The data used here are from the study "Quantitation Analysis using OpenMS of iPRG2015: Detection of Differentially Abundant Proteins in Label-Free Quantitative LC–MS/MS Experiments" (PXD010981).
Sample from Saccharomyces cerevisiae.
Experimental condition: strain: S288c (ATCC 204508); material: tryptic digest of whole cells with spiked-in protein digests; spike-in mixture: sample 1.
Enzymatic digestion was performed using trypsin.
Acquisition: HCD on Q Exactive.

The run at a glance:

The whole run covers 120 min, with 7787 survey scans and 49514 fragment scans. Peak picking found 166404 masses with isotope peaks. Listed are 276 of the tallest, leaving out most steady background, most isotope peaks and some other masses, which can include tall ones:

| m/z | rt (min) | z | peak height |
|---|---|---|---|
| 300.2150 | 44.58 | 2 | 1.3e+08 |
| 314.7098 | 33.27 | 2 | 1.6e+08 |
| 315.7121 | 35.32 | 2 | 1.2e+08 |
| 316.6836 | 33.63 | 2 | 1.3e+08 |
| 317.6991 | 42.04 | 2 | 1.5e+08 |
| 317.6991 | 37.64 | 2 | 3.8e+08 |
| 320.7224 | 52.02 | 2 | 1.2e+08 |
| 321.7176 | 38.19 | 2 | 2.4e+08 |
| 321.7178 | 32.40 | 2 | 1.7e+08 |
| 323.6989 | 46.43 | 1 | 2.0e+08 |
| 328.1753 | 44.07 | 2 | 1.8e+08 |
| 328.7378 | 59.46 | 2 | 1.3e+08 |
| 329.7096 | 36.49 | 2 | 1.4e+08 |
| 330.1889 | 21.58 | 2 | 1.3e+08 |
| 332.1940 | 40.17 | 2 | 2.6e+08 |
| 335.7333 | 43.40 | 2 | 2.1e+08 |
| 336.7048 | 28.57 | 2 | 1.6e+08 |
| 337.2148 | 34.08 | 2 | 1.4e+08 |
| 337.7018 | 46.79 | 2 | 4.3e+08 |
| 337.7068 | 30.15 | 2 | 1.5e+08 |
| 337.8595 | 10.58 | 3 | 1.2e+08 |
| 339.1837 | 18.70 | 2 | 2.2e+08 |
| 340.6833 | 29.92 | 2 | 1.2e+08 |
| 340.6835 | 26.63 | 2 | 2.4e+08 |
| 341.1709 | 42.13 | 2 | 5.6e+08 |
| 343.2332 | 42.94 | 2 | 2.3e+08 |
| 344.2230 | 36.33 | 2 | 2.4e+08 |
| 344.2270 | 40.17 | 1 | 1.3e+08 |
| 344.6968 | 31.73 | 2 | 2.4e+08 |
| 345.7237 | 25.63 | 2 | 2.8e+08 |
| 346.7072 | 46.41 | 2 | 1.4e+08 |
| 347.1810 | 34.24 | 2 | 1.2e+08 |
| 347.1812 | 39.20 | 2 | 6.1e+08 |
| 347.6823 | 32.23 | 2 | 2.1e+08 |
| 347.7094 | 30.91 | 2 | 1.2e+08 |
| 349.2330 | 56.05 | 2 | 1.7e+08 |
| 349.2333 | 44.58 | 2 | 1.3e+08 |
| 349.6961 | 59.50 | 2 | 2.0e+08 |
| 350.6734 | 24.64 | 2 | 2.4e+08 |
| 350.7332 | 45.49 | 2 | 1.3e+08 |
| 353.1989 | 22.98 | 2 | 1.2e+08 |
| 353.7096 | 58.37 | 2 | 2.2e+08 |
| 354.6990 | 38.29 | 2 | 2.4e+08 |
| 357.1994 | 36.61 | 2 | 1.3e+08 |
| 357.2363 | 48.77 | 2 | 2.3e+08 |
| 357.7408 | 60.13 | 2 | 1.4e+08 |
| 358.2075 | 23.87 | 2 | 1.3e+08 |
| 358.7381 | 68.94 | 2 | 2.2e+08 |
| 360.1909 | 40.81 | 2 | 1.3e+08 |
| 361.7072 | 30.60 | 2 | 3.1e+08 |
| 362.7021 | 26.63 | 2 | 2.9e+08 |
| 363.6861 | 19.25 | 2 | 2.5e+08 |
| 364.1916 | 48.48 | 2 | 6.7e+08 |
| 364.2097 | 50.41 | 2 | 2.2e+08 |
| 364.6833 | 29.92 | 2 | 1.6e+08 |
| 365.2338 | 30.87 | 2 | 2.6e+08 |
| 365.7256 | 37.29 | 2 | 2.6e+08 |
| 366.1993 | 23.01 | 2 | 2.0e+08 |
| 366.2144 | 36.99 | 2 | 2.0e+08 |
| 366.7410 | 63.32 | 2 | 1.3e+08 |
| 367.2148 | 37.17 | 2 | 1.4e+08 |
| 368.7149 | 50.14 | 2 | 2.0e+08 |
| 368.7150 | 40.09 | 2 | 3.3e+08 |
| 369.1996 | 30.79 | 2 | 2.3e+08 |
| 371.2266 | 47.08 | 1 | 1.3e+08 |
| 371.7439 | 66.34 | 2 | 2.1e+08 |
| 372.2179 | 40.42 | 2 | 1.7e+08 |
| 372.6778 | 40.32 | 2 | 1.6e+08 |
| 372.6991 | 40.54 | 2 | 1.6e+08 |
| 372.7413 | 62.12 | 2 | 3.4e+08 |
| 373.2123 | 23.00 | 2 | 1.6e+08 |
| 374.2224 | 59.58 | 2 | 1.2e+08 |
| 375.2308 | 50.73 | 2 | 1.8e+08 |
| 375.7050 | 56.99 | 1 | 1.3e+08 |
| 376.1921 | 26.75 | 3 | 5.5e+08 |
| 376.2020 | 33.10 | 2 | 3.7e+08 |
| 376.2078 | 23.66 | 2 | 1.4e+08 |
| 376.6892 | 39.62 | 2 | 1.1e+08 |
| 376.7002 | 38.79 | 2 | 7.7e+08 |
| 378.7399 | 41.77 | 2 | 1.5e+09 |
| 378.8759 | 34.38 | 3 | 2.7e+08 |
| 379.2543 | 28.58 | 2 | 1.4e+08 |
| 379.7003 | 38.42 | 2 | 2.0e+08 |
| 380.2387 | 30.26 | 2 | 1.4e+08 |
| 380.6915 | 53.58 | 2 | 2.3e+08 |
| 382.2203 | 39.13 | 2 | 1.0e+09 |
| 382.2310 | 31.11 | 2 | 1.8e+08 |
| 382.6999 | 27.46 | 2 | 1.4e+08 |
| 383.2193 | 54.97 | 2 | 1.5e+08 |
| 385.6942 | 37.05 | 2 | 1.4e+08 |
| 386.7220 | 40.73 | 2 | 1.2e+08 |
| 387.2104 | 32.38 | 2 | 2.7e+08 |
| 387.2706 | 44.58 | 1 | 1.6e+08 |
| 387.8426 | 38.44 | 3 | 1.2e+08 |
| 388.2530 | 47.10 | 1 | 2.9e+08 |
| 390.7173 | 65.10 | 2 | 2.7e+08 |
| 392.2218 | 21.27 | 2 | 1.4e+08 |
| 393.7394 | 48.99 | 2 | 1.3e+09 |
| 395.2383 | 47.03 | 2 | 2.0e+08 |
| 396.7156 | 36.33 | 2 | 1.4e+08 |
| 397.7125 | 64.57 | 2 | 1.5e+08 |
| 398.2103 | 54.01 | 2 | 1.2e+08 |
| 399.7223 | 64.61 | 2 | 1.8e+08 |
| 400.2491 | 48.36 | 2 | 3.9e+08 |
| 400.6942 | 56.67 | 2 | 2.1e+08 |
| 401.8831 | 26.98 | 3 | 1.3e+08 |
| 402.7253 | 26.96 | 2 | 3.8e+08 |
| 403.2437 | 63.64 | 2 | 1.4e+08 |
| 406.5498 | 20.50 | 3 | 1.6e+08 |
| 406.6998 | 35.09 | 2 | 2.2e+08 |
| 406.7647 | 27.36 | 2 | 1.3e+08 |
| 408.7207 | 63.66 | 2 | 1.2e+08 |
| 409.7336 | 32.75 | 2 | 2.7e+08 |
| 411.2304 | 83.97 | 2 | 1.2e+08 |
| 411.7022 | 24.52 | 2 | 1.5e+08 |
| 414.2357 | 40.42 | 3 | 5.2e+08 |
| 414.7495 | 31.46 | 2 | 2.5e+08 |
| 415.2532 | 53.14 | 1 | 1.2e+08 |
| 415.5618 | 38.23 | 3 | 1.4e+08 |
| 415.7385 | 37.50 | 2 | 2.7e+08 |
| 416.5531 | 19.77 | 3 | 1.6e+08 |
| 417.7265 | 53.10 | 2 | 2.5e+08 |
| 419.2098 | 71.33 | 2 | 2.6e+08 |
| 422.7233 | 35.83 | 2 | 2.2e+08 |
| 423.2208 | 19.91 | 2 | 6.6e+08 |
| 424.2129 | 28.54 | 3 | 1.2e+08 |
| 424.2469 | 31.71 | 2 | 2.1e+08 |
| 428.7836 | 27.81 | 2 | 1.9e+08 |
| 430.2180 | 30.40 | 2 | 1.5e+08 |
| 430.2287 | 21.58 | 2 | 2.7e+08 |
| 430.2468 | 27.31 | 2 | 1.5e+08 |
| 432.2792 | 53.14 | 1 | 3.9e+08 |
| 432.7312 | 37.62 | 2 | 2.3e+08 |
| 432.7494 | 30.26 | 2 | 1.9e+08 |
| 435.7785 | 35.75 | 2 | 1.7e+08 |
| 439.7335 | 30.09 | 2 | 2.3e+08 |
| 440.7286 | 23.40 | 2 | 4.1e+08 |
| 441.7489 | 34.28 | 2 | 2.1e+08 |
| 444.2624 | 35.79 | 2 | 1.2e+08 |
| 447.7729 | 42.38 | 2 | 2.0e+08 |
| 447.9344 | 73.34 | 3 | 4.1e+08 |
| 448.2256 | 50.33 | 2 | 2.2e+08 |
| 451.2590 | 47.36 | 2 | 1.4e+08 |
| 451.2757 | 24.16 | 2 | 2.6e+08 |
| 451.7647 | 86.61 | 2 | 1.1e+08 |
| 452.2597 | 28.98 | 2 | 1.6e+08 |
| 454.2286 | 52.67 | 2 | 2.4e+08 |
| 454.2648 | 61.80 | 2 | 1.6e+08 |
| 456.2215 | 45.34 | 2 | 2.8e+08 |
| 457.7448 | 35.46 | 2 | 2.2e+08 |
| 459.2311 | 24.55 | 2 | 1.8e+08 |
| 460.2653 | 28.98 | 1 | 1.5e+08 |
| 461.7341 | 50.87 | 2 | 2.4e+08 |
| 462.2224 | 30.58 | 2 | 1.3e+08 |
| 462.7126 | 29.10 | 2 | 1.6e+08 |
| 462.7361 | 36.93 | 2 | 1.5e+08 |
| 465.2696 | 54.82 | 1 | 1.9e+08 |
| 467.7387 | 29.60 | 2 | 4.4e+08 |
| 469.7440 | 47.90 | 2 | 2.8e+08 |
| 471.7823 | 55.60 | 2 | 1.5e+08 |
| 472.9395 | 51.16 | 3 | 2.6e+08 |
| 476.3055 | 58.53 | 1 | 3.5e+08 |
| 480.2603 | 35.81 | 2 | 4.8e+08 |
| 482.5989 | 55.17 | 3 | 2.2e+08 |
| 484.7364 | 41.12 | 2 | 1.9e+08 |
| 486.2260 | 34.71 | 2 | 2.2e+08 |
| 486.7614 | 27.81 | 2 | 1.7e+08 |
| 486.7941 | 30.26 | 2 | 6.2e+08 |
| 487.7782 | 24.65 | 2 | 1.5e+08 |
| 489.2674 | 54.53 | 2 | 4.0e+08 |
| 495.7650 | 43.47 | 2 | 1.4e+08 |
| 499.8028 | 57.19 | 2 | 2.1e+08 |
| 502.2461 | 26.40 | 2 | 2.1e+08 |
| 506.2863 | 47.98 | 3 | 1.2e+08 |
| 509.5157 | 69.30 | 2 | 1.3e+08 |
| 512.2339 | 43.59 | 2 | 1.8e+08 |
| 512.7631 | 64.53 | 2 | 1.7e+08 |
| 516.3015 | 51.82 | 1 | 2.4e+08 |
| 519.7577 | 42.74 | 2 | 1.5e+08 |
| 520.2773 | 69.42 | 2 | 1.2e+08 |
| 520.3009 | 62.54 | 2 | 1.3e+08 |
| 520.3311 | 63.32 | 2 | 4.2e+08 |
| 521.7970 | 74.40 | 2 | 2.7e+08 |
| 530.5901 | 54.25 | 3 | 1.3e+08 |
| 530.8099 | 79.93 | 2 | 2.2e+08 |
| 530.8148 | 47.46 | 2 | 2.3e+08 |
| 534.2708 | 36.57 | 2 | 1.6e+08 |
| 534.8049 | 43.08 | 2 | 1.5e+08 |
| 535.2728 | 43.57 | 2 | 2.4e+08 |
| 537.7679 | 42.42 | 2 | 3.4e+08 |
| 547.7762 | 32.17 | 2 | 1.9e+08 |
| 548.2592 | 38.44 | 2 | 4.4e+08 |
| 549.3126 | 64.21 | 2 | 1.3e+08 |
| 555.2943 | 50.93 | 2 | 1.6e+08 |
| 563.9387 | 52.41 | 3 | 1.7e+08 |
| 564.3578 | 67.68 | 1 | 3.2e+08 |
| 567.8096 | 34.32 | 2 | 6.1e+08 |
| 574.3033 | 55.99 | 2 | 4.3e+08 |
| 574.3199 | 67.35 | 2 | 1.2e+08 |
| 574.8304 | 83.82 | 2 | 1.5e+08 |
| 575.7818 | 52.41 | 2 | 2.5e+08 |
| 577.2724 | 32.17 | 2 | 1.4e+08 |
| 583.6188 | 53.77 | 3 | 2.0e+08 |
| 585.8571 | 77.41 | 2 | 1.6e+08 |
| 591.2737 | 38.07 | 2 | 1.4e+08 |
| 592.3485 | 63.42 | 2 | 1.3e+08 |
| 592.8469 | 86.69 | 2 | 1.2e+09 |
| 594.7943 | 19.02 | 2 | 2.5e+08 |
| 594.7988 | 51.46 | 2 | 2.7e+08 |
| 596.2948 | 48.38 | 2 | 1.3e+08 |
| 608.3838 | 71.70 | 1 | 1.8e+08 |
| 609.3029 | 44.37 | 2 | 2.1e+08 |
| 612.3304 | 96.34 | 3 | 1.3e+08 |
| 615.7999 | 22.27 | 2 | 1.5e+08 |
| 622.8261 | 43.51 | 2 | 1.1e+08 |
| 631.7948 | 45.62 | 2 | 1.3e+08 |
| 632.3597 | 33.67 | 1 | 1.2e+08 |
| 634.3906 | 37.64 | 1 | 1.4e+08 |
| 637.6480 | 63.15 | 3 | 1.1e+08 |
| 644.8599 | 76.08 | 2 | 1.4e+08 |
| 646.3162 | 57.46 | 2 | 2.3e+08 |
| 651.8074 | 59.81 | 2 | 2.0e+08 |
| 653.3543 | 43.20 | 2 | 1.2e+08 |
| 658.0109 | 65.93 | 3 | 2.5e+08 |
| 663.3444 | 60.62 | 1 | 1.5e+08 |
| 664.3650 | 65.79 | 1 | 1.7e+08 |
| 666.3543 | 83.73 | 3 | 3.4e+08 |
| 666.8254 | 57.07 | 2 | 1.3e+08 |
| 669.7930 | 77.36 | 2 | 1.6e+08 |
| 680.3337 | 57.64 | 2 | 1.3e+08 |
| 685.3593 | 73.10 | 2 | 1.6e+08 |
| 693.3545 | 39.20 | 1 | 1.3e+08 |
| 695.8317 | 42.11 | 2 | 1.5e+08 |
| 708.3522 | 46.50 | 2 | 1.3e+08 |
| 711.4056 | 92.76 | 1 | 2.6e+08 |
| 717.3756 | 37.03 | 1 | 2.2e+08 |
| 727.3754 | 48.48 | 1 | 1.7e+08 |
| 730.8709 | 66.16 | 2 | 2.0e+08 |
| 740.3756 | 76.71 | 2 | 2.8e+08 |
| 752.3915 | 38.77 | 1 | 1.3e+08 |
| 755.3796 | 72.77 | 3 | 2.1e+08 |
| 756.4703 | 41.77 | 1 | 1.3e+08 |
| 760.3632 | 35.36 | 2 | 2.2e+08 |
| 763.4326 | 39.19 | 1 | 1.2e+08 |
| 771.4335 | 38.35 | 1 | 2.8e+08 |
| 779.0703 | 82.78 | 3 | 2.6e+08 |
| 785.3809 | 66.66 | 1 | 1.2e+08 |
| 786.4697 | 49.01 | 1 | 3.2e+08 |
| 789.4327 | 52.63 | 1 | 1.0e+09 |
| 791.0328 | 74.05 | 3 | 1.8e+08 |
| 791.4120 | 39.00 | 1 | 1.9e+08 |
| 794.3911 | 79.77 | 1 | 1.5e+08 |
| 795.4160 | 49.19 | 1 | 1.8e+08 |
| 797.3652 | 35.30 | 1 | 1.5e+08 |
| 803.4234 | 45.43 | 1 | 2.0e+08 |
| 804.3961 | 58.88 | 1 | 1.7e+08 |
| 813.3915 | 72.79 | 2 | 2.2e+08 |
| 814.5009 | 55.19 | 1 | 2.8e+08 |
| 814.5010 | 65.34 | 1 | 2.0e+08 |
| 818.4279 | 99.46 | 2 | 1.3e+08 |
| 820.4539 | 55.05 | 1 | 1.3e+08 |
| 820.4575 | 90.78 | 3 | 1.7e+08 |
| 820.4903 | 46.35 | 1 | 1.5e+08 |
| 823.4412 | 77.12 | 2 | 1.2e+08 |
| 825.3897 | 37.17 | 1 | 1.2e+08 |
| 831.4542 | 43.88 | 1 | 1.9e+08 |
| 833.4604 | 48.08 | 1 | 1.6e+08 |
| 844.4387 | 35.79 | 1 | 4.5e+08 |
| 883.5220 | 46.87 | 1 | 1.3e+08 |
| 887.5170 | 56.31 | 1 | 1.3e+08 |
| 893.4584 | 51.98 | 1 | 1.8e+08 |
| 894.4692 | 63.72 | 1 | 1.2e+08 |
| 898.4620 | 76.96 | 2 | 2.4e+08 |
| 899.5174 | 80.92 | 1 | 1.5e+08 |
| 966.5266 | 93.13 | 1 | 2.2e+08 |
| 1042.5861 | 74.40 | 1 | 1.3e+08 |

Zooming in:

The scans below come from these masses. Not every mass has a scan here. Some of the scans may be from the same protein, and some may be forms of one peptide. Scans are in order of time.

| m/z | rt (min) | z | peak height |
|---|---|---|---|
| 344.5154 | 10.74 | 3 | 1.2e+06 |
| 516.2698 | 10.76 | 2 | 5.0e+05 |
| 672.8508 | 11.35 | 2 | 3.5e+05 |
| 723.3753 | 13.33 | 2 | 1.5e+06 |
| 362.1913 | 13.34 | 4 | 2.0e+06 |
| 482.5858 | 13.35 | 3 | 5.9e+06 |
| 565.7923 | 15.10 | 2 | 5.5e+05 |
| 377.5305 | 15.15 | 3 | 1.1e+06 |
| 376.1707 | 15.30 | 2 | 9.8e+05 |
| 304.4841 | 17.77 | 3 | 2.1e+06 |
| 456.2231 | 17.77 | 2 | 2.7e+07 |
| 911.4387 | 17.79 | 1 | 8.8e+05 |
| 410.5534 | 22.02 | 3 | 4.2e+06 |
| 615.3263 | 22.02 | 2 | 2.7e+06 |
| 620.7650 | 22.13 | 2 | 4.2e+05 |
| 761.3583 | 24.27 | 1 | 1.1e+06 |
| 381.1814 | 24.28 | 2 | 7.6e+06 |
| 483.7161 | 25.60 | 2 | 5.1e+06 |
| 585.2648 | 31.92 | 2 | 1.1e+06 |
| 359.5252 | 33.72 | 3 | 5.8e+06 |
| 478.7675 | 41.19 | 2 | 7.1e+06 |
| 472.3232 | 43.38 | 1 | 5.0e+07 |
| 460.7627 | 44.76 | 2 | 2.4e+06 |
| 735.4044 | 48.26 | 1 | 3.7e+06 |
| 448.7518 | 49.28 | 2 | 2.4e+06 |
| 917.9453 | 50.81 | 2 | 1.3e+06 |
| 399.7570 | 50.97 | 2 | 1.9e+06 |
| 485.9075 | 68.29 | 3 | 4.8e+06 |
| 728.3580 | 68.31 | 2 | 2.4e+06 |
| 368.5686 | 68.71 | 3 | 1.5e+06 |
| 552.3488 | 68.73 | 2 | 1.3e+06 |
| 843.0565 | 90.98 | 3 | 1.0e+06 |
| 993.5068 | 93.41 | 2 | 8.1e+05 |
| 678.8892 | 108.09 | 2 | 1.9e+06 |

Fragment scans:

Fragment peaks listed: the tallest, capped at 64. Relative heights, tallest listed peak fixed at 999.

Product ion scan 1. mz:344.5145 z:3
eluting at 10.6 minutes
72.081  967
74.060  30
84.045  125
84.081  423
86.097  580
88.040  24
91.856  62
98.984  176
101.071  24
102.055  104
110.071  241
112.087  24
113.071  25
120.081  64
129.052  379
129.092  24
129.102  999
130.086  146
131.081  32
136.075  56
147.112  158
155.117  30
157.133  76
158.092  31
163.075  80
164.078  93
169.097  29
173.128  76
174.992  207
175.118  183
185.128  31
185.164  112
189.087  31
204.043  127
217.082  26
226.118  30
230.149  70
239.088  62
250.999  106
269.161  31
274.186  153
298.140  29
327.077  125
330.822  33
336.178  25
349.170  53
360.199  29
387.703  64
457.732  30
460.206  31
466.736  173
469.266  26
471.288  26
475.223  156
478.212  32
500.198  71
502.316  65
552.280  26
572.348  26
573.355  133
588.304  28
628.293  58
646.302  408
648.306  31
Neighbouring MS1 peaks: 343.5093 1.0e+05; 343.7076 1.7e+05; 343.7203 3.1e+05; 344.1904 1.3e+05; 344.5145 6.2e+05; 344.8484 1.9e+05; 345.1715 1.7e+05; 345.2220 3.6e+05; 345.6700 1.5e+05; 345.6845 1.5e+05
Ion assignments:
y1: 147.112
y1^2: 74.060
y3: 349.170
y4: 478.212
y6: 646.302
y7^2: 387.703
y9^2: 466.736
y1-NH3: 130.086
y4-H2O: 460.206
y6-H2O: 628.293
y9-H2O^2: 457.732
a2: 129.102
a3: 230.149
internal PA: 169.097
internal ES-CO: 189.087
internal ES: 217.082
internal PAE: 298.140
internal PAESD: 500.198
imm(V): 72.081
imm(E-H2O): 84.045
imm(K-NH3): 84.081
imm(D): 88.040
imm(E): 102.055
Interpretation: VGTKPAESDK
Chance of being right: 0.90

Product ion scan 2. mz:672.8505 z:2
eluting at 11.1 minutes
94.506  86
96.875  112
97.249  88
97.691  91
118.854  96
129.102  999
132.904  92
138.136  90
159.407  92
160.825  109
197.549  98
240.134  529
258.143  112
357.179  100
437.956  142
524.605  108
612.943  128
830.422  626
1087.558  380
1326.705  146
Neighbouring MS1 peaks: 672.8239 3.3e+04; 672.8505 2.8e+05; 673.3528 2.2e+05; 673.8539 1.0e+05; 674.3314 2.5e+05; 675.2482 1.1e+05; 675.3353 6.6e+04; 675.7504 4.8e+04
Ion assignments:
y7: 830.422
y9: 1087.558
b2: 258.143
y1-H2O: 129.102
b2-H2O: 240.134
Interpretation: KEEKPVQTEEK
Chance of being right: 0.60

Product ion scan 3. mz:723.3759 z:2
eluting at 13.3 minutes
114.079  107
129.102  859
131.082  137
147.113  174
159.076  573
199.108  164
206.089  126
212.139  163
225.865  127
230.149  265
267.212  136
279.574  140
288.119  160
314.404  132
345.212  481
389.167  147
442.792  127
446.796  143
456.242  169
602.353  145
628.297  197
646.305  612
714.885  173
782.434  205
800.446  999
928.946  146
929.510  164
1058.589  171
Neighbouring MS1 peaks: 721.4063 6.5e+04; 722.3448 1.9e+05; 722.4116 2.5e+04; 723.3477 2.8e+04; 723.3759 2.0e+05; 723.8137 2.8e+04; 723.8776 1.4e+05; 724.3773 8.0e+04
Ion assignments:
y1: 147.113
y3: 345.212
y5: 602.353
y7: 800.446
b2: 159.076
b3: 288.119
b4: 389.167
b6: 646.305
y1-H2O: 129.102
y2-H2O: 230.149
y4-H2O: 456.242
y7-H2O: 782.434
b6-H2O: 628.297
a2: 131.082
internal PT: 199.108
Interpretation: SAETKEPTKEPTK
Chance of being right: 0.99

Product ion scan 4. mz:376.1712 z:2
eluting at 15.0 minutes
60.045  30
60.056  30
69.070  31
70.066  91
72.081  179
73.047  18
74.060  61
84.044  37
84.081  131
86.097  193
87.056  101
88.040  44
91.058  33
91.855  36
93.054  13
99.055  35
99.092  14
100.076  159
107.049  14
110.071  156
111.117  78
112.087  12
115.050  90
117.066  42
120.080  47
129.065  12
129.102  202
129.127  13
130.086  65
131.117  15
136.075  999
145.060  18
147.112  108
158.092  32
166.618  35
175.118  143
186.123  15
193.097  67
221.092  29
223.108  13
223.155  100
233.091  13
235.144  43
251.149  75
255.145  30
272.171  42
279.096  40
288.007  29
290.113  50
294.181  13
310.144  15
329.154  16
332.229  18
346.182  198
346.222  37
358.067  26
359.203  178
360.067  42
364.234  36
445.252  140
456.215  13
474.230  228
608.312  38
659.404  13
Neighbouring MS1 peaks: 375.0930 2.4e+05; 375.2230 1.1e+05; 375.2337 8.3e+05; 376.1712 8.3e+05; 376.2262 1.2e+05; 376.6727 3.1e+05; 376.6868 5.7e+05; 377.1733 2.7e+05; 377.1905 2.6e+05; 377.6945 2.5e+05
Ion assignments:
y1: 175.118
y2: 272.171
y3: 359.203
y4: 474.230
b2: 115.050
y1-NH3: 158.092
y2-NH3: 255.145
y4-H2O: 456.215
y5-H2O^2: 310.144
a2: 87.056
internal GY-CO: 193.097
internal GY: 221.092
internal YD: 279.096
imm(S): 60.045
imm(P): 70.066
imm(D): 88.040
imm(R-NH3): 112.087
imm(Y): 136.075
Interpretation: GGYDSPR
Chance of being right: 0.99

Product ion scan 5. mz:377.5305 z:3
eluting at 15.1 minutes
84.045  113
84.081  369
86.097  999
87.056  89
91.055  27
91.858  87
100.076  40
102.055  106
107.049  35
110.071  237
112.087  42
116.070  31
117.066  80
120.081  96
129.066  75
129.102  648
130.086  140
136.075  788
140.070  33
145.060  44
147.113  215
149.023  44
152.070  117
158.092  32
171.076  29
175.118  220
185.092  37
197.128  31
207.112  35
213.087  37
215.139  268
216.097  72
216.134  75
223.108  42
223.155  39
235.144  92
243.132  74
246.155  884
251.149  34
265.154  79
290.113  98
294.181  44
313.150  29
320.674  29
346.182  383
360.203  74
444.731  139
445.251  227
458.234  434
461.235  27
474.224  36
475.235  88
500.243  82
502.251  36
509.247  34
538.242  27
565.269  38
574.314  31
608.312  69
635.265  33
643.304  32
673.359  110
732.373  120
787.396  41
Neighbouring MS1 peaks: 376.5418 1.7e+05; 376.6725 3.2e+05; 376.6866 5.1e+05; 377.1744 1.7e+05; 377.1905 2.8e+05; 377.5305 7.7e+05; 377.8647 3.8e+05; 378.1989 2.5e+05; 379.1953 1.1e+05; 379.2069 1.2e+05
Ion assignments:
y1: 175.118
y2: 246.155
y4: 458.234
y7: 787.396
y8^2: 444.731
y9^2: 509.247
b2: 243.132
b6: 673.359
y1-NH3: 158.092
y9-H2O^2: 500.243
a2: 215.139
imm(E-H2O): 84.045
imm(K-NH3): 84.081
imm(L/I): 86.097
imm(N): 87.056
imm(E): 102.055
imm(R-NH3): 112.087
Interpretation: LETNSKPDAR
Chance of being right: 0.99

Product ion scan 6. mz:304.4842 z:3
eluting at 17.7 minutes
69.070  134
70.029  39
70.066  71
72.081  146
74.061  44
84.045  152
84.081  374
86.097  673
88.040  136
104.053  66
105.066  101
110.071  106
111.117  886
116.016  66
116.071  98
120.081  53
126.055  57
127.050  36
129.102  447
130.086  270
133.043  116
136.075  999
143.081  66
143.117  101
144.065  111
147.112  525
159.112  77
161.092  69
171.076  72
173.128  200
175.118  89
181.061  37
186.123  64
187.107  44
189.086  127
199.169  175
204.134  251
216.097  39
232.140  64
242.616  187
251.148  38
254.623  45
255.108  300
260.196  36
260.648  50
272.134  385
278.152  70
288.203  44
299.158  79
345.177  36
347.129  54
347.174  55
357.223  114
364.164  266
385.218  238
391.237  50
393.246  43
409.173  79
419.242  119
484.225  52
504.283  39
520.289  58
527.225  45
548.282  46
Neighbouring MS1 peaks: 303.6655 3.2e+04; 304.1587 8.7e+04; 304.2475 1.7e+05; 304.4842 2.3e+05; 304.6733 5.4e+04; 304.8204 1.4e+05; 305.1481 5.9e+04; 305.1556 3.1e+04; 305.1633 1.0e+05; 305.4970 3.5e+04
Ion assignments:
y1: 147.112
y1^2: 74.061
y2: 204.134
y3: 364.164
y4: 527.225
b2: 272.134
b3: 385.218
b4: 548.282
y1-H2O: 129.102
y1-NH3: 130.086
y2-H2O: 186.123
y2-NH3: 187.107
b2-NH3: 255.108
a1: 88.040
a3: 357.223
a4: 520.289
imm(K-NH3): 84.081
imm(L/I): 86.097
imm(C(cam)): 133.043
imm(Y): 136.075
Interpretation: DRLYC(+57.02)GK
Chance of being right: 0.99

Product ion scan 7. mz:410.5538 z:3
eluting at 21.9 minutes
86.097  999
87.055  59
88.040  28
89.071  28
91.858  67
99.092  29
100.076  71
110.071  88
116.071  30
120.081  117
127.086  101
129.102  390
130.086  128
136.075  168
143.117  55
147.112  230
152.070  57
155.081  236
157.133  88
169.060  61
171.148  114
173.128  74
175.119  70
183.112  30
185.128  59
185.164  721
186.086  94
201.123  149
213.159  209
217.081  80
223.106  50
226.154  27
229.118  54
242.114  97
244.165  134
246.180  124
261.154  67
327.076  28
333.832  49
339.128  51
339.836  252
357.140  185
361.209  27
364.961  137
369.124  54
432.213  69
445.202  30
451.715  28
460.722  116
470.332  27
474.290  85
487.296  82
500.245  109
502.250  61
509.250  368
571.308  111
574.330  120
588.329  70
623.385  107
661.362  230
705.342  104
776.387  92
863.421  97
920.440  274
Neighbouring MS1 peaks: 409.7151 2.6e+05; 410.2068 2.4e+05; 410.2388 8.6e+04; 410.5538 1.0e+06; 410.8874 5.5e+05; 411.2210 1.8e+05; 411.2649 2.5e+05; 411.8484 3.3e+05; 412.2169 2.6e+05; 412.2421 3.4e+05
Ion assignments:
y1: 147.112
y2: 244.165
y4: 487.296
y5: 574.330
y6: 661.362
y7: 776.387
y8: 863.421
y8^2: 432.213
y9: 920.440
y9^2: 460.722
y10^2: 509.250
y10^3: 339.836
b2: 213.159
y1-H2O: 129.102
y1-NH3: 130.086
y2-H2O: 226.154
y9-H2O^2: 451.715
y10-H2O^2: 500.245
a2: 185.164
internal PG-CO: 127.086
internal PG: 155.081
internal PGS: 242.114
internal PGSD: 357.140
imm(L/I): 86.097
imm(D): 88.040
Interpretation: LVPGSDSSSRPK
Chance of being right: 0.99

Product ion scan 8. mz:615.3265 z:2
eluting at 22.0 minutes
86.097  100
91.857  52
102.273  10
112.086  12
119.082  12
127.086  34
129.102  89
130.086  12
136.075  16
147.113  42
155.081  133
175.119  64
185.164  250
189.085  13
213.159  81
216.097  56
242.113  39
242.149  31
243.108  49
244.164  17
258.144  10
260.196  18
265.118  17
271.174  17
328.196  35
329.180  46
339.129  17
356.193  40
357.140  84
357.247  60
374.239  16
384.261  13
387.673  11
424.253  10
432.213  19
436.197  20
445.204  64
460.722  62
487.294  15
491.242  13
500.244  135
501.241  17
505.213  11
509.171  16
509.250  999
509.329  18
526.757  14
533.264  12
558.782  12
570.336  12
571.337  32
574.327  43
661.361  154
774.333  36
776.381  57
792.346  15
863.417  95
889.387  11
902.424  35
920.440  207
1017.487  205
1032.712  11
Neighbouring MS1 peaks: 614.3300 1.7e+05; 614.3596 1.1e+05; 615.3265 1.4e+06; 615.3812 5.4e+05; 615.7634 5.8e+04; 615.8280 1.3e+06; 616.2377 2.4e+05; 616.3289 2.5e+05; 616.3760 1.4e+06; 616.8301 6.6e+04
The same neutral mass as scan 7, in a different charge state and at about the same time. The peaks in common include scan 7's y5, y6, y7, y8, y8^2, y9, y9^2 and y10^2.
Ion assignments:
y1: 147.113
y2: 244.164
y4: 487.294
y5: 574.327
y6: 661.361
y7: 776.381
y8: 863.417
y8^2: 432.213
y9: 920.440
y9^2: 460.722
y10: 1017.487
y10^2: 509.250
y11^2: 558.782
b2: 213.159
y1-H2O: 129.102
y1-NH3: 130.086
y9-H2O: 902.424
y10-H2O^2: 500.244
b11-H2O^2: 533.264
a2: 185.164
internal PG-CO: 127.086
internal PG: 155.081
internal PGS: 242.113
internal PGSD: 357.140
imm(L/I): 86.097
imm(R-NH3): 112.086
Interpretation: LVPGSDSSSRPK
Chance of being right: 0.99

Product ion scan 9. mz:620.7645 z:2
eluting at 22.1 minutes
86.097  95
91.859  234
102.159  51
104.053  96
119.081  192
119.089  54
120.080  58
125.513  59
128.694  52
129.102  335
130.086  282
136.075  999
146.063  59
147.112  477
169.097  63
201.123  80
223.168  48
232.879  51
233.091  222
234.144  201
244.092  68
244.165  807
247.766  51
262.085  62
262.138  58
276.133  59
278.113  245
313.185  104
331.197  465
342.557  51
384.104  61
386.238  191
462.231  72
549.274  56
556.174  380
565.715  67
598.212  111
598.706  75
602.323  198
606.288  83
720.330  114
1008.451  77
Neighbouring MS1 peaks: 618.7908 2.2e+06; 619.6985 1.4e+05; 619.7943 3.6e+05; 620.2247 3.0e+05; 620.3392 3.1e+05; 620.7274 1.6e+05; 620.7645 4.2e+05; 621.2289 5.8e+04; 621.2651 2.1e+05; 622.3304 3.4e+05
Ion assignments:
y1: 147.112
y2: 234.144
y3: 331.197
y4: 462.231
y5: 549.274
y6: 606.288
y7: 720.330
b2: 278.113
y1-H2O: 129.102
y1-NH3: 130.086
y3-H2O: 313.185
internal NE: 244.092
imm(M): 104.053
imm(Y): 136.075
Interpretation: YNNENGSMPSK
Chance of being right: 0.99

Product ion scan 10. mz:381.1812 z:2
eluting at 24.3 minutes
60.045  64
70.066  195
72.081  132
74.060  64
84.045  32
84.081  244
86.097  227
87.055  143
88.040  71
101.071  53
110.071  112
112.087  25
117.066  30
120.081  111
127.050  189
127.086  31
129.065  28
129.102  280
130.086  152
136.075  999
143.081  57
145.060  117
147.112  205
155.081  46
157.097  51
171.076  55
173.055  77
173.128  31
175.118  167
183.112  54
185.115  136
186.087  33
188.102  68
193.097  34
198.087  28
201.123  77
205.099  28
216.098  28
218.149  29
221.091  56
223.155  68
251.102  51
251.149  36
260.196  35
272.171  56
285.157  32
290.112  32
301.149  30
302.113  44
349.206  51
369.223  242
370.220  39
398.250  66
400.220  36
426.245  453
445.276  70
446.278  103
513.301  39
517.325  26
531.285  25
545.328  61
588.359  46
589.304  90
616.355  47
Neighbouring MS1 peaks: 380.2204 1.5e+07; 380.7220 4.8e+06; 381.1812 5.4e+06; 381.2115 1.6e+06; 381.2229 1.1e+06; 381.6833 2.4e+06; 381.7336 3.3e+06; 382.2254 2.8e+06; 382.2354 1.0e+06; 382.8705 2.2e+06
Ion assignments:
y1: 175.118
y2: 272.171
y3: 369.223
y4: 426.245
y5: 589.304
b2: 173.055
a2: 145.060
imm(P): 70.066
imm(D): 88.040
imm(R-NH3): 112.087
imm(Y): 136.075
Interpretation: GDYGPPR
Chance of being right: 0.99

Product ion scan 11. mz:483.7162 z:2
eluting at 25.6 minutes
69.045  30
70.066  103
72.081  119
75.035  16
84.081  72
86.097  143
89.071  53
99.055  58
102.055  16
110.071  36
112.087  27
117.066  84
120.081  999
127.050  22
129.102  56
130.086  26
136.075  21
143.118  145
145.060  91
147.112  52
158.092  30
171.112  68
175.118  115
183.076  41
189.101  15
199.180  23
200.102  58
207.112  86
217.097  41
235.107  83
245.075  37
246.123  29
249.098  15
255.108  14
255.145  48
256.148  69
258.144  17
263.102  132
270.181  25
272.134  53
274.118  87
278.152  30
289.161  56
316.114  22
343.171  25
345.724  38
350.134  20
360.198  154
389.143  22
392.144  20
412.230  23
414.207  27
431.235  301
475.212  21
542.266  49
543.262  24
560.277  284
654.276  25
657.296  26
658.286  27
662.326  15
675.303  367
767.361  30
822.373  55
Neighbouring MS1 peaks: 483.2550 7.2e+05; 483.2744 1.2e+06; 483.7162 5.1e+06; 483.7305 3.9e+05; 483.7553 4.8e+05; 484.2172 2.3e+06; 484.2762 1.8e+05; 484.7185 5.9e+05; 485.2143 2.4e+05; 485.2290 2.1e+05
Ion assignments:
y1: 175.118
y2: 289.161
y3: 360.198
y4: 431.235
y5: 560.277
y6: 675.303
y7: 822.373
b2: 145.060
y1-NH3: 158.092
y2-NH3: 272.134
y3-NH3: 343.171
y4-NH3: 414.207
y5-H2O: 542.266
y6-H2O: 657.296
b2-H2O: 127.050
b3-H2O: 274.118
b4-H2O: 389.143
a2: 117.066
internal SF-CO: 207.112
internal SF-H2O: 217.097
internal SF: 235.107
internal DE: 245.075
internal FD: 263.102
internal DEA: 316.114
internal SFD: 350.134
internal FDE: 392.144
imm(E): 102.055
imm(R-NH3): 112.087
imm(F): 120.081
Interpretation: GSFDEAANR
Chance of being right: 0.99

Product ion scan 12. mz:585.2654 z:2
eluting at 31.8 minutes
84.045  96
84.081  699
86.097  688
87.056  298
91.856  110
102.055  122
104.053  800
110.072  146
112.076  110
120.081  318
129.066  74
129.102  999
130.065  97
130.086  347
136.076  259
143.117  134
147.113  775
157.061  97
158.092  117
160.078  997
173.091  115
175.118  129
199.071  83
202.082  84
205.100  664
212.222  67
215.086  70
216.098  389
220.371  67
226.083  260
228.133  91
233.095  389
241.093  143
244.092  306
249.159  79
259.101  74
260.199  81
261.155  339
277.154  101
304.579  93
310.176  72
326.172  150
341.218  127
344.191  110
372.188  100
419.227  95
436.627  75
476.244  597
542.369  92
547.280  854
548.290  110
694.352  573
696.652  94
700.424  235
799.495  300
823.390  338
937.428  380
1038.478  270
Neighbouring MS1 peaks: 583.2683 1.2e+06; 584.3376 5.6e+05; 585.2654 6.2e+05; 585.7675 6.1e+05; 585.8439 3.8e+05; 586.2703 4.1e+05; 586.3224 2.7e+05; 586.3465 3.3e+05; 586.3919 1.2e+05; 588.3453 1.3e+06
Ion assignments:
y1: 147.113
y2: 261.155
y4: 419.227
y5: 476.244
y6: 547.280
y7: 694.352
y8: 823.390
y9: 937.428
y10: 1038.478
b2: 233.095
y1-H2O: 129.102
y1-NH3: 130.086
y3-H2O: 344.191
b2-H2O: 215.086
a2: 205.100
internal AG: 129.066
internal TN: 216.098
internal NE-H2O: 226.083
internal NE: 244.092
imm(E-H2O): 84.045
imm(K-NH3): 84.081
imm(N): 87.056
imm(E): 102.055
imm(M): 104.053
imm(F): 120.081
Interpretation: MTNEFAGGTNK
Chance of being right: 0.99

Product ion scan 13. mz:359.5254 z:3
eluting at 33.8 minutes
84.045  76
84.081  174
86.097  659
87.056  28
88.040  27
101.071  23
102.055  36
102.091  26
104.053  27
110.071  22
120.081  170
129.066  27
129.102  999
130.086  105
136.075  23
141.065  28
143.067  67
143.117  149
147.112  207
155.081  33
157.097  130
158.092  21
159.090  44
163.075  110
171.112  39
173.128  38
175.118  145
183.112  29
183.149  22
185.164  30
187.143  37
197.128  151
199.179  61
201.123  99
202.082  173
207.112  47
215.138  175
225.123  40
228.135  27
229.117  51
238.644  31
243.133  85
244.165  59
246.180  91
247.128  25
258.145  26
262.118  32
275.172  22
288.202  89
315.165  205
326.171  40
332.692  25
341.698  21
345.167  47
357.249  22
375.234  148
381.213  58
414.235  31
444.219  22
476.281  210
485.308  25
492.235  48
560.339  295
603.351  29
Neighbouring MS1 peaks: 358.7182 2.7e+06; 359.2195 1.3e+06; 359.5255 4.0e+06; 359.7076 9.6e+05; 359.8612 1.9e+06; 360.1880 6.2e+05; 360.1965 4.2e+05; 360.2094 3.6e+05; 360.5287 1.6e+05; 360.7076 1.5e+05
Ion assignments: none made
Interpretation: unknown

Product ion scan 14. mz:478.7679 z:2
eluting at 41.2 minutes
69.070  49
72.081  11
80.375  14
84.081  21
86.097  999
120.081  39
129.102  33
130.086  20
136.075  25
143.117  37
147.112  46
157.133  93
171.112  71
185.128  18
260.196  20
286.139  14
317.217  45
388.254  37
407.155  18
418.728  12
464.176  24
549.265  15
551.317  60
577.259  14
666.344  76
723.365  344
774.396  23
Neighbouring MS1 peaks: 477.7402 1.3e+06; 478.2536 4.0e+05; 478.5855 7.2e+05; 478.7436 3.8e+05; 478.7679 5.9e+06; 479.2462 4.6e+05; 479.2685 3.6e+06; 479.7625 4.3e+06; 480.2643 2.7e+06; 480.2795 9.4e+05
Ion assignments: none made
Interpretation: not identified

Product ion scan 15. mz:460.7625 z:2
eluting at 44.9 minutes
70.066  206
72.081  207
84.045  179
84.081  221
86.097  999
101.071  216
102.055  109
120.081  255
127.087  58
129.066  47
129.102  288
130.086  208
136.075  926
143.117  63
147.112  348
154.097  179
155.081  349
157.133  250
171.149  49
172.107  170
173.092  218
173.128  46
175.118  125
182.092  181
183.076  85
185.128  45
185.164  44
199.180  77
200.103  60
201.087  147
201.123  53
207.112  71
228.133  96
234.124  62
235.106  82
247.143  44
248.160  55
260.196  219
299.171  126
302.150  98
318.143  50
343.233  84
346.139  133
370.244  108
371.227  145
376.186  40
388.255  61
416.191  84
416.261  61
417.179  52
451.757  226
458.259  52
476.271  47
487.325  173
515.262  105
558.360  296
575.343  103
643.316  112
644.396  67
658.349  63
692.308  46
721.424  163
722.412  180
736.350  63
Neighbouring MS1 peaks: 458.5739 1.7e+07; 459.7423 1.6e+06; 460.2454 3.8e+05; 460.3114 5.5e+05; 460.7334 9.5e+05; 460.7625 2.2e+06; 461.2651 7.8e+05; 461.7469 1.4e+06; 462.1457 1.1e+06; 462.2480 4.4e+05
Ion assignments:
y1: 147.112
y2: 260.196
y3: 388.255
y4: 487.325
y5: 558.360
y6: 721.424
b2: 200.103
y1-H2O: 129.102
y1-NH3: 130.086
y3-H2O: 370.244
y3-NH3: 371.227
b2-H2O: 182.092
b2-NH3: 183.076
b3-NH3: 346.139
b4-H2O: 416.191
b4-NH3: 417.179
b5-H2O: 515.262
b6-H2O: 643.316
a1: 101.071
a2: 172.107
p-H2O^2: 451.757
internal AY-CO: 207.112
internal VQ: 228.133
internal AY: 235.106
internal AVQ: 299.171
imm(V): 72.081
imm(Q-NH3): 84.045
imm(K-NH3): 84.081
imm(L/I): 86.097
imm(Y): 136.075
Interpretation: QAYAVQLK
Chance of being right: 0.99

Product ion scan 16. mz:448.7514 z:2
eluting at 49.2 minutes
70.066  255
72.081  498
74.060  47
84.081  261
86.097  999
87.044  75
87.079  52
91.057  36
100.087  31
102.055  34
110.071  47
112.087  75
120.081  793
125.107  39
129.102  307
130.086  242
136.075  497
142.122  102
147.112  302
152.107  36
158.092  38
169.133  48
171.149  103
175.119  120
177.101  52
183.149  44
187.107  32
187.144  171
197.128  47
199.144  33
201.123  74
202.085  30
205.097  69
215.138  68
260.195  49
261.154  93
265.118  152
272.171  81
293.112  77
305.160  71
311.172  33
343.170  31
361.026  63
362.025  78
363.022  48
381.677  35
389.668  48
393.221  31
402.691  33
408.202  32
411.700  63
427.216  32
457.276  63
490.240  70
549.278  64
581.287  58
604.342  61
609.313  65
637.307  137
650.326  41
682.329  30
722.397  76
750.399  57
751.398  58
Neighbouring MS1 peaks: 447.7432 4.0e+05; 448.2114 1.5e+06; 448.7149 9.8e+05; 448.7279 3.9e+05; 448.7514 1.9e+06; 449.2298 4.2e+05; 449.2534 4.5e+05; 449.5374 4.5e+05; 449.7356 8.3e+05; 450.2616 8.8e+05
Ion assignments:
y1: 147.112
y2: 260.195
b3: 343.170
b4: 490.240
b5: 637.307
b6: 750.399
y1-H2O: 129.102
y1-NH3: 130.086
a5: 609.313
a6: 722.397
imm(K-NH3): 84.081
imm(L/I): 86.097
imm(R-NH3): 112.087
imm(F): 120.081
Interpretation: ARDFFLK
Chance of being right: 0.85

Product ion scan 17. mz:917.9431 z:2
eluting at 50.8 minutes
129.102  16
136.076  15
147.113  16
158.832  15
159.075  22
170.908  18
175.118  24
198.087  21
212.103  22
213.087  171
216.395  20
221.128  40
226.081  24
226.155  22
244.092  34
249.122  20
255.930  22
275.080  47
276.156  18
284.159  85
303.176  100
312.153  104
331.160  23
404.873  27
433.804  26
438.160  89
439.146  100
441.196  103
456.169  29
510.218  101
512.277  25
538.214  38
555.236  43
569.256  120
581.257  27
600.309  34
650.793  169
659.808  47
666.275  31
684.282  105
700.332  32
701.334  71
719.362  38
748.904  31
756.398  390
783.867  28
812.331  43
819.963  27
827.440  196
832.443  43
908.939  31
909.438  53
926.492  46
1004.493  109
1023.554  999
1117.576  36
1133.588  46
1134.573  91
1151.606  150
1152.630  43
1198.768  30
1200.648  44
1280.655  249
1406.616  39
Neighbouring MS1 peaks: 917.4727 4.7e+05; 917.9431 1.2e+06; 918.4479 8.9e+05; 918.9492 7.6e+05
Ion assignments:
y1: 175.118
y2: 303.176
y6: 756.398
y7: 827.440
y8: 926.492
y9: 1023.554
y9^2: 512.277
y10: 1151.606
y11: 1280.655
b2: 244.092
b4: 456.169
b5: 555.236
b6: 684.282
b7: 812.331
y10-H2O: 1133.588
y10-NH3: 1134.573
b2-H2O: 226.081
b4-H2O: 438.160
b4-NH3: 439.146
b5-NH3: 538.214
b6-H2O: 666.275
p-H2O^2: 908.939
p-NH3^2: 909.438
internal DP: 213.087
internal PDV: 312.153
internal PDVE: 441.196
internal PDVEQ: 569.256
Interpretation: QDPDVEQPVAPQVEQR
Chance of being right: 0.90

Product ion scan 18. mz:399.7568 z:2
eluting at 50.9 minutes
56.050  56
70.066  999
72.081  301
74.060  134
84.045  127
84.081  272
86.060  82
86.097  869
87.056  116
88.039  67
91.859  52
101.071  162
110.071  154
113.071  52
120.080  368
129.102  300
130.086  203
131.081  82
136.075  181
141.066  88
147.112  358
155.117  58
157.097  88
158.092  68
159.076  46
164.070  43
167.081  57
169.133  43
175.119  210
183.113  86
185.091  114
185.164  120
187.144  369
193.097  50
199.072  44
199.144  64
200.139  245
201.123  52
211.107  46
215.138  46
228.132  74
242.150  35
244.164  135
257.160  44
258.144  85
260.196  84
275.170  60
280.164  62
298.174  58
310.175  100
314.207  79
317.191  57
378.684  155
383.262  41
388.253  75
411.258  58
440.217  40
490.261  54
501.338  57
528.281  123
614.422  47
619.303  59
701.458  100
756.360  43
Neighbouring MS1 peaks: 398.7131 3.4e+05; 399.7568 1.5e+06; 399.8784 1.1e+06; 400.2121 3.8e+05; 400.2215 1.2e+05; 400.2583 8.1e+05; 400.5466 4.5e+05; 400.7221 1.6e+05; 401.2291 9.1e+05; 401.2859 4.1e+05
Ion assignments:
y1: 147.112
y2: 275.170
y3: 388.253
y4: 501.338
y5: 614.422
y6: 701.458
b2: 185.091
b3: 298.174
b4: 411.258
y1-H2O: 129.102
y1-NH3: 130.086
y2-H2O: 257.160
y2-NH3: 258.144
b2-H2O: 167.081
b3-H2O: 280.164
a2: 157.097
a4: 383.262
internal SLL: 314.207
imm(P): 70.066
imm(Q-NH3): 84.045
imm(K-NH3): 84.081
imm(L/I): 86.097
imm(Q): 101.071
Interpretation: PSLLLQK
Chance of being right: 0.90

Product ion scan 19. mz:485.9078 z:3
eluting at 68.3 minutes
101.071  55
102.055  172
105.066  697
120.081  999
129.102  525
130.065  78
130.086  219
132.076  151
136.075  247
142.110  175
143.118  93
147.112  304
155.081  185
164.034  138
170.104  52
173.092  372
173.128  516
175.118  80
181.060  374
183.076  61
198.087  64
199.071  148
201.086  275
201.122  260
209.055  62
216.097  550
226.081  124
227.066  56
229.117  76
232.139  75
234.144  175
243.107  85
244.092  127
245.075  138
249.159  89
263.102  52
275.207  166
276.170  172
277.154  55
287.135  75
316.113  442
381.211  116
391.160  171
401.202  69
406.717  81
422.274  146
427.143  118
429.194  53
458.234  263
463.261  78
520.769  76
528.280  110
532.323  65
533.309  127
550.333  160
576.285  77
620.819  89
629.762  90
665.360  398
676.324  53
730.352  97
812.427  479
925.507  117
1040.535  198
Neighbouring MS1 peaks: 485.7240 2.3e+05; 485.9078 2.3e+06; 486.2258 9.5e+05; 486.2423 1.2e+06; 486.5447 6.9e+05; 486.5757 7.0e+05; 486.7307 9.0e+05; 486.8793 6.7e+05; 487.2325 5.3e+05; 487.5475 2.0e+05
Ion assignments:
y1: 147.112
y2: 275.207
y3: 422.274
y4: 550.333
y5: 665.360
y6: 812.427
y6^2: 406.717
y7: 925.507
y7^2: 463.261
y8: 1040.535
y8^2: 520.769
y10^2: 620.819
b2: 216.097
b3: 287.135
y1-H2O: 129.102
y1-NH3: 130.086
y4-H2O: 532.323
y4-NH3: 533.309
y9-H2O^2: 576.285
y11-NH3^2: 676.324
b2-H2O: 198.087
b2-NH3: 199.071
internal AED: 316.113
internal FDQ: 391.160
internal AEDL: 429.194
imm(Q): 101.071
imm(E): 102.055
imm(F): 120.081
Interpretation: SQAEDLFDQFKK
Chance of being right: 0.99

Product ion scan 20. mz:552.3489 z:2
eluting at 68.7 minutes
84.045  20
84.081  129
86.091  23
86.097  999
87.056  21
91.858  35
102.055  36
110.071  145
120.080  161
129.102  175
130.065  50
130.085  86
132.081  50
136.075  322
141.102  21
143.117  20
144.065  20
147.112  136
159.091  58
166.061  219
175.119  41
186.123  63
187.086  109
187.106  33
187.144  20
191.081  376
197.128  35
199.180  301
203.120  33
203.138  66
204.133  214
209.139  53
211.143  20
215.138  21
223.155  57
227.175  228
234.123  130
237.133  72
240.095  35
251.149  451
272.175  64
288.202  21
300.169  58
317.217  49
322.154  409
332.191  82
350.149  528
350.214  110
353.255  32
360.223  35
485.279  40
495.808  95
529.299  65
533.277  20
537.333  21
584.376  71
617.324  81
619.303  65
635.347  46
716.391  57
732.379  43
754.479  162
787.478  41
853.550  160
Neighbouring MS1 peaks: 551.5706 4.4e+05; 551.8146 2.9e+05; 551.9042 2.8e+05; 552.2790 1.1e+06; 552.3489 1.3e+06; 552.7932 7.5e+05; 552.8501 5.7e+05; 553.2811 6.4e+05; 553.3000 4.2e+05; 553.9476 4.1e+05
Ion assignments:
y1: 147.112
y2: 204.133
y3: 317.217
y6: 584.376
y8: 754.479
y9: 853.550
y10^2: 495.808
b2: 251.149
b3: 350.214
b8: 787.478
y1-H2O: 129.102
y1-NH3: 130.085
y2-H2O: 186.123
y2-NH3: 187.106
a2: 223.155
imm(K-NH3): 84.081
imm(L/I): 86.097
imm(H): 110.071
Interpretation: IHVGIGPLIGK
Chance of being right: 0.99

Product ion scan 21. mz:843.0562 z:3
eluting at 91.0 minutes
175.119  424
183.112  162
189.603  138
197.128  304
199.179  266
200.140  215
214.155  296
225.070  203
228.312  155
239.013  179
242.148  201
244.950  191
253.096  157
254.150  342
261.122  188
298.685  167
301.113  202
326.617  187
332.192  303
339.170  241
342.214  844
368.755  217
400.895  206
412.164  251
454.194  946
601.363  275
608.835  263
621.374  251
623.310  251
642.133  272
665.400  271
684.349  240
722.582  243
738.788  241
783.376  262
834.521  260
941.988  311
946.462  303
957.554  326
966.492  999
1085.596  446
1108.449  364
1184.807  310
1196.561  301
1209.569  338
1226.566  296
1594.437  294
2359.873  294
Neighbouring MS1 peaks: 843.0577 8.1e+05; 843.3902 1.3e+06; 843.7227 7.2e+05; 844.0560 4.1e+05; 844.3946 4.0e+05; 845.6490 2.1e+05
Ion assignments: none made
Interpretation: none found

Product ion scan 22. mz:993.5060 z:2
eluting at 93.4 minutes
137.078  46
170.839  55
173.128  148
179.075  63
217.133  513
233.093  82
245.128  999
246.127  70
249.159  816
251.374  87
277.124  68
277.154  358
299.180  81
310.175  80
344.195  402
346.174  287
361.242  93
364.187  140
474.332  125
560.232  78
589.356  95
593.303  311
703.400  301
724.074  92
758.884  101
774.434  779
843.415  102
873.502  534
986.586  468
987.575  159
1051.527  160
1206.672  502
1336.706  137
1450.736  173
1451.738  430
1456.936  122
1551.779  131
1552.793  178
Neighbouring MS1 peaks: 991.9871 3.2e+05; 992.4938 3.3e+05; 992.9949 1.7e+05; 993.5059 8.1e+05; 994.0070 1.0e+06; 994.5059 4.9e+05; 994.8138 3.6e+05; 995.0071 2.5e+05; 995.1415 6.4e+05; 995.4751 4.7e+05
Ion assignments:
y3: 361.242
y4: 474.332
y5: 589.356
y6: 703.400
y7: 774.434
y8: 873.502
y9: 986.586
y11: 1206.672
y13: 1450.736
y14: 1551.779
b2: 277.154
b3: 364.187
b3-H2O: 346.174
a2: 249.159
y14 13C: 1552.793
Interpretation: LYSATDEGYLVANDLLTK
Chance of being right: 0.99

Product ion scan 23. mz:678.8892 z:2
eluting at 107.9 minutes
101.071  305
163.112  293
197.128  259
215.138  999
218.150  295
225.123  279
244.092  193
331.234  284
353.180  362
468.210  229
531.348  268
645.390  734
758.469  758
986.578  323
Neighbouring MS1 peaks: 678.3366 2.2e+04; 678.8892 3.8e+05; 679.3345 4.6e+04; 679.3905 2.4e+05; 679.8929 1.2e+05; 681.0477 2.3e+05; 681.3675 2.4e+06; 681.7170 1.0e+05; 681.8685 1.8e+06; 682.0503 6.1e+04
Ion assignments:
y2: 218.150
y3: 331.234
y5: 531.348
y6: 645.390
y7: 758.469
y9: 986.578
b2-H2O: 225.123
b3-H2O: 353.180
b4-H2O: 468.210
a2: 215.138
internal QD: 244.092
imm(Q): 101.071
Interpretation: ELQDLLNSILAK
Chance of being right: 0.99

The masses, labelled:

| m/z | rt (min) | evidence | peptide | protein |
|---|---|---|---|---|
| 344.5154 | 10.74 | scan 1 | VGTKPAESDK | SUP35 |
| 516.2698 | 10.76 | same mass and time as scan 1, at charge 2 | VGTKPAESDK | SUP35 |
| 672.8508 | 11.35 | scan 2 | KEEKPVQTEEK (uncertain) | SUP35, if the peptide is right |
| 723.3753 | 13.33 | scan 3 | SAETKEPTKEPTK | SUP35 |
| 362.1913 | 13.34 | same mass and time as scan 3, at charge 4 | SAETKEPTKEPTK | SUP35 |
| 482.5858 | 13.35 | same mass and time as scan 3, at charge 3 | SAETKEPTKEPTK | SUP35 |
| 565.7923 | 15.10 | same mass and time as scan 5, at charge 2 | LETNSKPDAR | KEL3 |
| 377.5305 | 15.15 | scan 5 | LETNSKPDAR | KEL3 |
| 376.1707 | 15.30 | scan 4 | GGYDSPR | NPL3 |
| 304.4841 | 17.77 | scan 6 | DRLYC(+57.02)GK | RPS31 |
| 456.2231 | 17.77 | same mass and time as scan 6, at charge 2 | DRLYC(+57.02)GK | RPS31 |
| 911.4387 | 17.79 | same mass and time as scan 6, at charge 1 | DRLYC(+57.02)GK | RPS31 |
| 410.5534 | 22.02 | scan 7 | LVPGSDSSSRPK | PHO8 |
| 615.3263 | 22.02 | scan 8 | LVPGSDSSSRPK | PHO8 |
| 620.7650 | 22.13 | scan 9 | YNNENGSMPSK | MET12 |
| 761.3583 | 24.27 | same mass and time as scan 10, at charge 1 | GDYGPPR | NPL3 |
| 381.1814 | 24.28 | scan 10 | GDYGPPR | NPL3 |
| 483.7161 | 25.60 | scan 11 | GSFDEAANR | GLO3 |
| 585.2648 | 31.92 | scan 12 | MTNEFAGGTNK | DUS3 |
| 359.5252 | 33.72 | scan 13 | unknown | - |
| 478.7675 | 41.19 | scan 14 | unknown | - |
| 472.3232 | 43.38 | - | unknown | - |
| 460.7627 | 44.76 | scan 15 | QAYAVQLK | TOM71 |
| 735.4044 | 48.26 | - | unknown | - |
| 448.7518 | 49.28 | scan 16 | ARDFFLK | GLO3 |
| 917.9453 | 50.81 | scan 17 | QDPDVEQPVAPQVEQR | DUS3 |
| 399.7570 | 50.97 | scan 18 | PSLLLQK | - |
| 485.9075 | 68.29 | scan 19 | SQAEDLFDQFKK | GLO3 |
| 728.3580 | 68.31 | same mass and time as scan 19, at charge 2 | SQAEDLFDQFKK | GLO3 |
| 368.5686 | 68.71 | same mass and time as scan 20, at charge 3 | IHVGIGPLIGK | TOM71 |
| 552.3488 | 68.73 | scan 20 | IHVGIGPLIGK | TOM71 |
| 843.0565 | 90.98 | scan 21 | unknown | - |
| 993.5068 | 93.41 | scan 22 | LYSATDEGYLVANDLLTK | TOM71 |
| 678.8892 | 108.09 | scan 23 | ELQDLLNSILAK | KEL3 |

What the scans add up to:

- Scans 1 and 3: 2 peptides of Eukaryotic peptide chain release factor GTP-binding subunit (SUP35, P05453). These scans cover residues 161-170 and 176-188 of its 685 residues. Scan 2 may belong here too.
- Scans 4 and 10: 2 peptides of Serine/arginine (SR)-type shuttling mRNA binding protein NPL3 (NPL3, Q01560). These scans cover residues 345-351 and 392-398 of its 414 residues.
- Scans 5 and 23: 2 peptides of Kelch repeat-containing protein 3 (KEL3, Q08979). These scans cover residues 242-251 and 394-405 of its 651 residues.
- Scans 11, 16 and 19: 3 peptides of ADP-ribosylation factor GTPase-activating protein GLO3 (GLO3, P38682). These scans cover residues 92-98, 256-267 and 397-405 of its 493 residues.
- Scans 12 and 17: 2 peptides of tRNA-dihydrouridine(47) synthase [NAD(P)(+)] (DUS3, Q06053). These scans cover residues 60-70 and 243-258 of its 668 residues.
- Scans 15, 20 and 22: 3 peptides of Protein TOM71 (TOM71, P38825). These scans cover residues 124-131, 305-322 and 516-526 of its 639 residues.